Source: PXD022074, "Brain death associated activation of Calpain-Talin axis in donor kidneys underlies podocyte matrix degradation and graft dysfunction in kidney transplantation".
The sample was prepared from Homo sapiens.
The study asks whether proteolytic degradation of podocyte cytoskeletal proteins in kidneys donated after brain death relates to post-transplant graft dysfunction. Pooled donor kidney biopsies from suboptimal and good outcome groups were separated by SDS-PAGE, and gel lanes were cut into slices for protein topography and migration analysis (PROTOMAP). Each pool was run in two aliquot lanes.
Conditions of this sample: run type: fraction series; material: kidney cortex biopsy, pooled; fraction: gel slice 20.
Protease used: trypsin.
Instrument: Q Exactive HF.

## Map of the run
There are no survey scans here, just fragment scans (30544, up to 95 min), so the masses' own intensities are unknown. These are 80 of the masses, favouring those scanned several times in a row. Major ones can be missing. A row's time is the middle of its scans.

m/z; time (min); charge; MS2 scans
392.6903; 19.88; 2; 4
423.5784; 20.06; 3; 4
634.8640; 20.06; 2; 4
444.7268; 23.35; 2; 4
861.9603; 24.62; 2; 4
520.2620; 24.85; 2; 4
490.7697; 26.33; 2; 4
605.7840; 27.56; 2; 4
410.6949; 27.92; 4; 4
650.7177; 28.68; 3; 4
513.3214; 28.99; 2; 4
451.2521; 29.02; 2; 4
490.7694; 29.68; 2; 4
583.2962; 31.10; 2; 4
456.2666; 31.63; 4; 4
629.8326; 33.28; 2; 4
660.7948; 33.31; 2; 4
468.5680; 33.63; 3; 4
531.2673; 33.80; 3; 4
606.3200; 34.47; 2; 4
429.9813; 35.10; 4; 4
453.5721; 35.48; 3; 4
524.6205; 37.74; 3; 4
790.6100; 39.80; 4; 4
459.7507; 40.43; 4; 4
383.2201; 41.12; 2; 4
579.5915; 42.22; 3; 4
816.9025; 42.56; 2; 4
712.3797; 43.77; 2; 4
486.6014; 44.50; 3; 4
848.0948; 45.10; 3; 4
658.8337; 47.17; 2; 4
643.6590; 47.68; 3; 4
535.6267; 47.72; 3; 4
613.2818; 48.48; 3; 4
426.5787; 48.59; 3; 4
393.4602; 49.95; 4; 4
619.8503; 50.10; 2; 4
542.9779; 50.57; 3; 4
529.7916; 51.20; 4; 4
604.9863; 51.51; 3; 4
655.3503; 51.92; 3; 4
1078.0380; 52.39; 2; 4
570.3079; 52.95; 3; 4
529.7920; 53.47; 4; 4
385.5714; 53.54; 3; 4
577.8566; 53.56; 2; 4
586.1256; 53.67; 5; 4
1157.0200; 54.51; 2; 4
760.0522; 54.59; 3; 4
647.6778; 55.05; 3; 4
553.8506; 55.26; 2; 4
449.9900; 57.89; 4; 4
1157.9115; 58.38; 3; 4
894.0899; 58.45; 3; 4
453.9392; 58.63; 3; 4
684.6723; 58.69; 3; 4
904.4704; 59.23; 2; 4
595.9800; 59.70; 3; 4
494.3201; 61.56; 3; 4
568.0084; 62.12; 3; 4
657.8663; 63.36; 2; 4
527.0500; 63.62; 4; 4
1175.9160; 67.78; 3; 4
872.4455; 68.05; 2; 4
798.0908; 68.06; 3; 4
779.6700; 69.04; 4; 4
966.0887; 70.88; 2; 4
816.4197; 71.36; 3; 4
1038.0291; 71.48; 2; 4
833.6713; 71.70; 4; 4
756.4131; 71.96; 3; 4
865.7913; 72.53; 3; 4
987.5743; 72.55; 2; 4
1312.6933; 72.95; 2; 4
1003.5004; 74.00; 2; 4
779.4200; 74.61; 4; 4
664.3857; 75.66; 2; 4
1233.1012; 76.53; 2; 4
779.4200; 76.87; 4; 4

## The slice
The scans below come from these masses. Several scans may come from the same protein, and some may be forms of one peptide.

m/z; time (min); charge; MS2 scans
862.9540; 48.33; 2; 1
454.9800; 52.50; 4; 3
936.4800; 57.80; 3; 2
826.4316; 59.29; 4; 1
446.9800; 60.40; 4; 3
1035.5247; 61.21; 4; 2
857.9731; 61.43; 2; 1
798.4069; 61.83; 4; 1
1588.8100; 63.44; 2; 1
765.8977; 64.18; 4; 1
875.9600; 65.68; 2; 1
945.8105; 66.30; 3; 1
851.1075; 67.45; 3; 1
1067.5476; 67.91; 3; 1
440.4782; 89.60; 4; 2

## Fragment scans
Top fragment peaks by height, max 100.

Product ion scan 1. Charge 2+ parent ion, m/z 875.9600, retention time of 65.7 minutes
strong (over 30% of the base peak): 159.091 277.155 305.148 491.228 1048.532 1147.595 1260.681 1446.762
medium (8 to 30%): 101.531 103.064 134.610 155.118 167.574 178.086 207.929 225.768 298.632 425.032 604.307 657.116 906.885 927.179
Best match: [Acetyl]-YVWLVYEQDRPLK (about even)
Protein: Phosphatidylethanolamine-binding protein 1 (PEBP1, P30086), if the peptide is right
Annotation:
ion	m/z
imm(W)	159.091
a1	178.086
a2	277.155
b2	305.148
b3	491.228
b4	604.307
y8	1048.532
y9	1147.595
y10	1260.681
y11	1446.762

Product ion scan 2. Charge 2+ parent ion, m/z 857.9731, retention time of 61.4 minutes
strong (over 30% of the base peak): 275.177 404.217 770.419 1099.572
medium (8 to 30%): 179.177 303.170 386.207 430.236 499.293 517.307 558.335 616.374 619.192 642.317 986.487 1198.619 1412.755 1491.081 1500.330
Best match: [Delta:H(2)C(2)]-LYTLVLTDPDAPSRK (highly likely)
Protein: Phosphatidylethanolamine-binding protein 1 (PEBP1, P30086)
Annotation:
ion	m/z
a2	275.177
b2	303.170
b3-H2O	386.207
b3	404.217
b4-H2O	499.293
b4	517.307
y5	558.335
b5	616.374
y7	770.419
y9	986.487
y10	1099.572
y11	1198.619
b13	1412.755

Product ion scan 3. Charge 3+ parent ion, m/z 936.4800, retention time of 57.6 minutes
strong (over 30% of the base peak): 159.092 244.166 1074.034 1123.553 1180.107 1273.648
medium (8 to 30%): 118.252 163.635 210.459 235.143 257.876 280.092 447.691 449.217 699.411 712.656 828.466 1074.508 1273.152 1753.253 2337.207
Best match: YVWLVYEQDR[Methyl]PLKC[Carbamidomethyl]DEPILSNR (less likely); else YVWLVYE[Methyl]QDRPLKC[Carbamidomethyl]DEPILSNR (less likely); else YVWLVYEQD[Methyl]RPLKC[Carbamidomethyl]DEPILSNR (less likely); else YVWLVYEQDRPLKC[Carbamidomethyl]D[Methyl]EPILSNR (less likely)
The peaks do not settle the modification site.
Protein: Phosphatidylethanolamine-binding protein 1 (PEBP1, P30086), if the peptide is right
Annotation for the first candidate:
ion	m/z
imm(W)	159.092
a2	235.143
b3	449.217
y6	699.411
y7	828.466
y17(2+)	1074.034
y18(2+)	1123.553
y19(2+)	1180.107
y20(2+)	1273.152
y20(2+) M+1	1273.648

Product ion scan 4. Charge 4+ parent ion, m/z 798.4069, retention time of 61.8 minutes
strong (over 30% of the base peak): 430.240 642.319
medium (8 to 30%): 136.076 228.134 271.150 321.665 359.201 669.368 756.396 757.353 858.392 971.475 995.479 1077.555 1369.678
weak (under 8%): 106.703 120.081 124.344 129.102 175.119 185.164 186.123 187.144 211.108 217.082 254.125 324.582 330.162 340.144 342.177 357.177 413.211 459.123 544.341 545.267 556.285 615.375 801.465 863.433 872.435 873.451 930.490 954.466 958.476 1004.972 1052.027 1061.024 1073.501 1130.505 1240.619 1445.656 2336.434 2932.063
Best match: NRPTSISW[Oxidation]DGLDSGKLYTLVLTDPDAPSR (highly likely)
Protein: Phosphatidylethanolamine-binding protein 1 (PEBP1, P30086)
Annotation:
ion	m/z
imm(Y)	136.076
y1	175.119
internal-GK	186.123
internal-TD	217.082
b2-NH3	254.125
b2	271.150
y6(2+)	321.665
y3-NH3	342.177
y3	359.201
y4-NH3	413.211
y4	430.240
y5	545.267
b5	556.285
y6	642.319
b6	669.368
b7	756.396
y7	757.353
y8	858.392
b16-H2O(2+)	863.433
b16(2+)	872.435
y9-NH3	954.466
b8	958.476
y9	971.475
b18-H2O(2+)	995.479
b19-H2O(2+)	1052.027
b19(2+)	1061.024
b9	1073.501
b10	1130.505
b13	1445.656

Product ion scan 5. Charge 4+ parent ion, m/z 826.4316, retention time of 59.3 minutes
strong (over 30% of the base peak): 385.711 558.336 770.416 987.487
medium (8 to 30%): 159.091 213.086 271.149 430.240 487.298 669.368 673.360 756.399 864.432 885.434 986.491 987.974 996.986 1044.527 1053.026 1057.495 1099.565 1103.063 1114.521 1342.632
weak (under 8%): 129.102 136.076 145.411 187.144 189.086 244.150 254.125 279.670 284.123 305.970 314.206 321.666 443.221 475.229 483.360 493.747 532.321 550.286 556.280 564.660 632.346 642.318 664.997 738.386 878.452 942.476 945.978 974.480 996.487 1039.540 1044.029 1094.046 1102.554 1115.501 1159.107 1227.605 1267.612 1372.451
Against scan 4, the neutral mass is about 112.10 Da heavier. Recurring here: scan 4's b2, b5, b6 and b7.
Best match: NRPTSISWDGLDSGKLYTLVLTDPDAPSRK (almost certain)
Protein: Phosphatidylethanolamine-binding protein 1 (PEBP1, P30086)
Annotation:
ion	m/z
y1-H2O	129.102
imm(Y)	136.076
imm(W)	159.091
internal-TS	189.086
internal-DP	213.086
y4(2+)	244.150
b2-NH3	254.125
b2	271.149
y5(2+)	279.670
internal-PDA	284.123
internal-TLV	314.206
y7(2+)	385.711
y8(2+)	443.221
y4	487.298
y9(2+)	493.747
y10(2+)	550.286
b5	556.280
y5	558.336
b6	669.368
y6	673.360
b7-H2O	738.386
b7	756.399
y7	770.416
b16(2+)	864.432
y8	885.434
b8	942.476
b17(2+)	945.978
y9	986.491
b18-H2O(2+)	987.487
b18-NH3(2+)	987.974
b18(2+)	996.487
b18(2+) M+1	996.986
b19-H2O(2+)	1044.029
b19-NH3(2+)	1044.527
b19(2+)	1053.026
b9	1057.495
b20-NH3(2+)	1094.046
y10	1099.565
b20(2+)	1102.554
b20(2+) M+1	1103.063
b10	1114.521
b21(2+)	1159.107
b11	1227.605
b12	1342.632

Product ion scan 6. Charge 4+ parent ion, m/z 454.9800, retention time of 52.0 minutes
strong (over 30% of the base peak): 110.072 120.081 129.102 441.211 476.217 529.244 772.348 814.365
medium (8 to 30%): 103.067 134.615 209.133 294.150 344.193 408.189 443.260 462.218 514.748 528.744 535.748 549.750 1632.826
Best match: [Acetyl]-YREWHHFLVVNM[Oxidation]K (about even)
Protein: Phosphatidylethanolamine-binding protein 1 (PEBP1, P30086), if the peptide is right
Annotation:
ion	m/z
imm(H)	110.072
imm(F)	120.081
y1-H2O	129.102
y2	294.150
y3-CH4SO	344.193
y3	408.189
y4-CH4SO	443.260
b6(2+)	476.217
b7(2+)	549.750
b5	814.365

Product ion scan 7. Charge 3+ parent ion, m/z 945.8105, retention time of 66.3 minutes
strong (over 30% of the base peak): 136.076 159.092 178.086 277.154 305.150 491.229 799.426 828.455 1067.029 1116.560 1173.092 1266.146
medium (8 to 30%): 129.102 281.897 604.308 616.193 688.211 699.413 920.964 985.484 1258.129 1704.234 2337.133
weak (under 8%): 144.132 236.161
Best match: [Acetyl]-YVWLVYEQDRPLKC[Carbamidomethyl]DEPILSNR (less likely)
Protein: Phosphatidylethanolamine-binding protein 1 (PEBP1, P30086), if the peptide is right
Annotation:
ion	m/z
imm(Y)	136.076
imm(W)	159.092
a1	178.086
a2	277.154
b2	305.150
b3	491.229
b4	604.308
y6	699.413
y13(2+)	799.426
y7	828.455
y15(2+)	920.964
y16(2+)	985.484
y17(2+)	1067.029
y18(2+)	1116.560
y19(2+)	1173.092
y20(2+)	1266.146

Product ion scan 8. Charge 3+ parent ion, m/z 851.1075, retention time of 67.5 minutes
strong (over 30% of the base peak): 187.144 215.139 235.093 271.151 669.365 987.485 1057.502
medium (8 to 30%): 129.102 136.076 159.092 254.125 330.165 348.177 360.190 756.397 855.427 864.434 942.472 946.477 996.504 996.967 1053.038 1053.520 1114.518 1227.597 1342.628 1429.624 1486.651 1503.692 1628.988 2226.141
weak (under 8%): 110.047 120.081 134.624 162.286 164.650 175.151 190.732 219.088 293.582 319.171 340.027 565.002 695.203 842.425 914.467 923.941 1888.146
Against scan 5, this peptide measures about 751.40 Da lighter. Recurring here: scan 5's b8, b9, b10, b11, b12, b16(2+), b18(2+) and b19(2+). Shifted by that mass: that scan's y9 to 235.093 (y2 here), y10 to 348.177 (y3 here).
Best match: NRPTSISWDGLDSGKLYTLVLTD (almost certain)
Protein: Phosphatidylethanolamine-binding protein 1 (PEBP1, P30086)
Annotation:
ion	m/z
imm(Y)	136.076
imm(W)	159.092
internal-TL-CO	187.144
internal-TL	215.139
y2	235.093
b2-NH3	254.125
b2	271.151
y3-H2O	330.165
y3	348.177
b6	669.365
b7	756.397
b16-H2O(2+)	855.427
b16(2+)	864.434
b8	942.472
b18-H2O(2+)	987.485
b18(2+)	996.504
b19(2+)	1053.038
b9	1057.502
b10	1114.518
b11	1227.597
b12	1342.628

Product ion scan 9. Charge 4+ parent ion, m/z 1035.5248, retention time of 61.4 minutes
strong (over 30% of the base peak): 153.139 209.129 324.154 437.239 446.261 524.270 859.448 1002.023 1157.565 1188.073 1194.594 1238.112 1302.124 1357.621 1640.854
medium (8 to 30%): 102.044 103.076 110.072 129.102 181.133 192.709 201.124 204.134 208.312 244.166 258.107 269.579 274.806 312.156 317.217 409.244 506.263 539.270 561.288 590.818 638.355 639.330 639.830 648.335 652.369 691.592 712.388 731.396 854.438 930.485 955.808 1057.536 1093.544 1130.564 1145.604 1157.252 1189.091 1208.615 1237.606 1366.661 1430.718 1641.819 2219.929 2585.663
Best match: PVDLS[Formyl]KWSGPLSLQEVDEQPQHPLHVTYAGAAVDELGK (more likely than not); else PVDLSKWSGPLS[Formyl]LQEVDEQPQHPLHVTYAGAAVDELGK (less likely)
The peaks do not settle the modification site.
Protein: Phosphatidylethanolamine-binding protein 1 (PEBP1, P30086), if the peptide is right
Annotation for the first candidate:
ion	m/z
imm(H)	110.072
y1-H2O	129.102
internal-LS	201.124
y2	204.134
internal-QE	258.107
b3	312.156
y3	317.217
y4	446.261
b10-H2O(2+)	539.270
y5	561.288
b12-H2O(2+)	639.330
b12-NH3(2+)	639.830
b12(2+)	648.335
y7	731.396
b7	854.438
y9	859.448
y10	930.485
y19(2+)	1002.023
y20-NH3(2+)	1057.536
y11	1093.544
y21(2+)	1130.564
y22(2+)	1188.073
y12	1194.594
b11	1208.615
y23(2+)	1237.606
y24(2+)	1302.124
y14	1430.718
y16	1640.854

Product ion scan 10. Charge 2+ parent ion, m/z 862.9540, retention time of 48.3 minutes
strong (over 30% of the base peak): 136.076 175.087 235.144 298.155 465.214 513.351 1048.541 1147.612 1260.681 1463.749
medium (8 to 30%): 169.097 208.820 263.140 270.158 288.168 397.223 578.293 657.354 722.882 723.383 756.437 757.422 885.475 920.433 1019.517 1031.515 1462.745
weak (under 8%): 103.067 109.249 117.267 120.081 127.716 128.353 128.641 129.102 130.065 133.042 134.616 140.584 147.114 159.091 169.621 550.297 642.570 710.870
Best match: YVW[Oxidation]LVYEQDRPLK (highly likely)
Protein: Phosphatidylethanolamine-binding protein 1 (PEBP1, P30086)
Annotation:
ion	m/z
y1-H2O	129.102
imm(Y)	136.076
y1	147.114
imm(W)	159.091
a2	235.144
b2	263.140
b3	465.214
y4	513.351
b4	578.293
y11-H2O(2+)	722.882
y11-NH3(2+)	723.383
y6	756.437
y7	885.475
y8-NH3	1031.515
y8	1048.541
y9	1147.612
y10	1260.681

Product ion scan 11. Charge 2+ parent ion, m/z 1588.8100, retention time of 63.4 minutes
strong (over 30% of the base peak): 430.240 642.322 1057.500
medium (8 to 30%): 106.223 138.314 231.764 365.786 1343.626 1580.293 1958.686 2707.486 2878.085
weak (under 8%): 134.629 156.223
Best match: NRPTSISWDGLDSGKLYTLVLTDPDAPSR via the M+2 peak (less likely); else N[Deamidated]RPTSISWDGLDSGKLYTLVLTDPDAPSR via the M+1 peak (less likely)
Deamidation and a 13C precursor both add about 1 Da.
Protein: Phosphatidylethanolamine-binding protein 1 (PEBP1, P30086), if the peptide is right
Annotation for the first candidate:
ion	m/z
y4	430.240
y6	642.322
b9	1057.500

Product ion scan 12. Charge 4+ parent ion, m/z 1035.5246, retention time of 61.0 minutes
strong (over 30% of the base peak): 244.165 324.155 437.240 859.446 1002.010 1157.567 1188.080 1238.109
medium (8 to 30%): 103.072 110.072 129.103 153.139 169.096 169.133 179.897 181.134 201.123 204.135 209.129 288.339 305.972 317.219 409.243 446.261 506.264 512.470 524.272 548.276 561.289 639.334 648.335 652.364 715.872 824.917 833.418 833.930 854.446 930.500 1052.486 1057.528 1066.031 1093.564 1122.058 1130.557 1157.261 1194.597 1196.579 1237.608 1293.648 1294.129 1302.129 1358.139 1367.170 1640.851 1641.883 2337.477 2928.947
Best match: PVDLS[Formyl]KWSGPLSLQEVDEQPQHPLHVTYAGAAVDELGK (less likely); else [Formyl]-PVDLSKWSGPLSLQEVDEQPQHPLHVTYAGAAVDELGK (less likely); else PVDLSK[Formyl]WSGPLSLQEVDEQPQHPLHVTYAGAAVDELGK (less likely); else PVDLSKWS[Formyl]GPLSLQEVDEQPQHPLHVTYAGAAVDELGK (less likely)
The peaks do not settle the modification site.
Protein: Phosphatidylethanolamine-binding protein 1 (PEBP1, P30086), if the peptide is right
Annotation for the first candidate:
ion	m/z
imm(H)	110.072
y1-H2O	129.103
a2	169.133
internal-LS	201.123
y2	204.135
y3	317.219
y4	446.261
b10(2+)	548.276
y5	561.289
b12-H2O(2+)	639.334
b12(2+)	648.335
y14(2+)	715.872
b15-NH3(2+)	824.917
b15(2+)	833.418
b7	854.446
y9	859.446
y10	930.500
y19(2+)	1002.010
y20-NH3(2+)	1057.528
y20(2+)	1066.031
y11	1093.564
y21-NH3(2+)	1122.058
y21(2+)	1130.557
y22(2+)	1188.080
y12	1194.597
y23(2+)	1237.608
y23(2+) M+1	1238.109
y13	1293.648
y24(2+)	1302.129
y16	1640.851

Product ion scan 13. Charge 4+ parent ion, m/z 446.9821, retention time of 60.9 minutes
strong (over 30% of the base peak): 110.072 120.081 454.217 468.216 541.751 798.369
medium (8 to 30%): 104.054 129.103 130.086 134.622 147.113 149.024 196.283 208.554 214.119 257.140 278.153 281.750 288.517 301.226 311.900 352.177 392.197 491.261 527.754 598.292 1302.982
Best match: [Delta:H(2)C(2)]-YREWHHFLVVNMK (highly likely)
Protein: Phosphatidylethanolamine-binding protein 1 (PEBP1, P30086)
Annotation:
ion	m/z
imm(M)	104.054
imm(H)	110.072
imm(F)	120.081
y1-H2O	129.103
y1-NH3	130.086
y1	147.113
internal-VN	214.119
y2	278.153
y3	392.197
b6(2+)	468.216
y4	491.261
b7(2+)	541.751
b8(2+)	598.292
b5	798.369

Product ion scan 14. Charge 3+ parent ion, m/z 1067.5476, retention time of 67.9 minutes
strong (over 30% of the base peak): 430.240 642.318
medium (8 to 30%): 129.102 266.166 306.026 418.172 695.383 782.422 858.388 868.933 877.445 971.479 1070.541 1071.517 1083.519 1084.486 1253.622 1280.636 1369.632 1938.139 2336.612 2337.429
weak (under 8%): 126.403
Best match: [Delta:H(2)C(2)]-NRPTSISWDGLDSGKLYTLVLTDPDAPSR (less likely)
Protein: Phosphatidylethanolamine-binding protein 1 (PEBP1, P30086), if the peptide is right
Annotation:
ion	m/z
y4	430.240
y6	642.318
b6	695.383
b7	782.422
y8	858.388
b16-NH3(2+)	868.933
b16(2+)	877.445
y9	971.479
y10	1070.541
b9	1083.519
b11	1253.622

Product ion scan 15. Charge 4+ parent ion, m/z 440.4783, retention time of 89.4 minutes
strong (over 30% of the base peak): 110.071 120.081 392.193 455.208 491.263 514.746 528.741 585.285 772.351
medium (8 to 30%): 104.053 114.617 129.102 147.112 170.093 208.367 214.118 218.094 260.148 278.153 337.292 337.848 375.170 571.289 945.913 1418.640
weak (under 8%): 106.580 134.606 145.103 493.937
Relative to scan 13, the neutral mass is about 26.02 Da lighter. Recurring here: that scan's y1, y2, y3 and y4. Shifted by that mass, divided by the ion's charge: scan 13's b5 to 772.351, b6(2+) to 455.208, b7(2+) to 528.741, b8(2+) to 585.285.
Best match: YREWHHFLVVNMK (almost certain)
Protein: Phosphatidylethanolamine-binding protein 1 (PEBP1, P30086)
Annotation:
ion	m/z
imm(M)	104.053
imm(H)	110.071
imm(F)	120.081
y1-H2O	129.102
y1	147.112
internal-VN	214.118
y2	278.153
y3-NH3	375.170
y3	392.193
b6(2+)	455.208
y4	491.263
b7(2+)	528.741
b8(2+)	585.285
b5	772.351

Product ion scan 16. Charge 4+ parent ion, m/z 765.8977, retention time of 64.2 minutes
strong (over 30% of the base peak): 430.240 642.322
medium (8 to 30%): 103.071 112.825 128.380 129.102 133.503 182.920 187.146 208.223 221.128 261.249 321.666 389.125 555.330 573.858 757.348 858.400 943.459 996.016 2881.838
Compared with scan 4, the neutral mass is about 130.04 Da lighter. The peaks in common include scan 4's y4, y6, y6(2+), y7 and y8. Moved by the same mass, divided by the ion's charge: that scan's b9 to 943.459 (b8 here), b19(2+) to 996.016 (b18(2+) here).
Best match: RPTSISWDGLDSGKLYTLVLTDPDAPSR (highly likely)
Protein: Phosphatidylethanolamine-binding protein 1 (PEBP1, P30086)
Annotation:
ion	m/z
y6(2+)	321.666
y4	430.240
b5	555.330
y6	642.322
y7	757.348
y8	858.400
b8	943.459
b18(2+)	996.016

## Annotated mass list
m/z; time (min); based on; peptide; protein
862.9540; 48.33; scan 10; YVW[Oxidation]LVYEQDRPLK; PEBP1
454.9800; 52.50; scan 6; [Acetyl]-YREWHHFLVVNM[Oxidation]K (only a guess); PEBP1, if the peptide is right
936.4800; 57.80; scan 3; YVWLVYEQDR[Methyl]PLKC[Carbamidomethyl]DEPILSNR (only a guess); PEBP1, if the peptide is right
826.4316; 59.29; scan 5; NRPTSISWDGLDSGKLYTLVLTDPDAPSRK; PEBP1
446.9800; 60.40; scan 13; [Delta:H(2)C(2)]-YREWHHFLVVNMK; PEBP1
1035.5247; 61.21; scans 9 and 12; PVDLS[Formyl]KWSGPLSLQEVDEQPQHPLHVTYAGAAVDELGK (uncertain); PEBP1, if the peptide is right
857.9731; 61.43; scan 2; [Delta:H(2)C(2)]-LYTLVLTDPDAPSRK; PEBP1
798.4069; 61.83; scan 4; NRPTSISW[Oxidation]DGLDSGKLYTLVLTDPDAPSR; PEBP1
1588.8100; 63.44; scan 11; NRPTSISWDGLDSGKLYTLVLTDPDAPSR via the M+2 peak (only a guess); PEBP1, if the peptide is right
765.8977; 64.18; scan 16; RPTSISWDGLDSGKLYTLVLTDPDAPSR; PEBP1
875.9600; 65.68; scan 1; [Acetyl]-YVWLVYEQDRPLK (only a guess); PEBP1, if the peptide is right
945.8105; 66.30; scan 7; [Acetyl]-YVWLVYEQDRPLKC[Carbamidomethyl]DEPILSNR (only a guess); PEBP1, if the peptide is right
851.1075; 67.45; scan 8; NRPTSISWDGLDSGKLYTLVLTD; PEBP1
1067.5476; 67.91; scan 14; [Delta:H(2)C(2)]-NRPTSISWDGLDSGKLYTLVLTDPDAPSR (only a guess); PEBP1, if the peptide is right
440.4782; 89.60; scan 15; YREWHHFLVVNMK; PEBP1

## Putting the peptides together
- Scans 2, 4, 5, 8, 10, 13, 15 and 16: 7 peptides of Phosphatidylethanolamine-binding protein 1 (PEBP1, P30086). These scans cover residues 48-77, 81-93 and 120-132 of its 187 residues. Scans 1, 3, 6, 7, 9, 11, 12 and 14 may belong here too.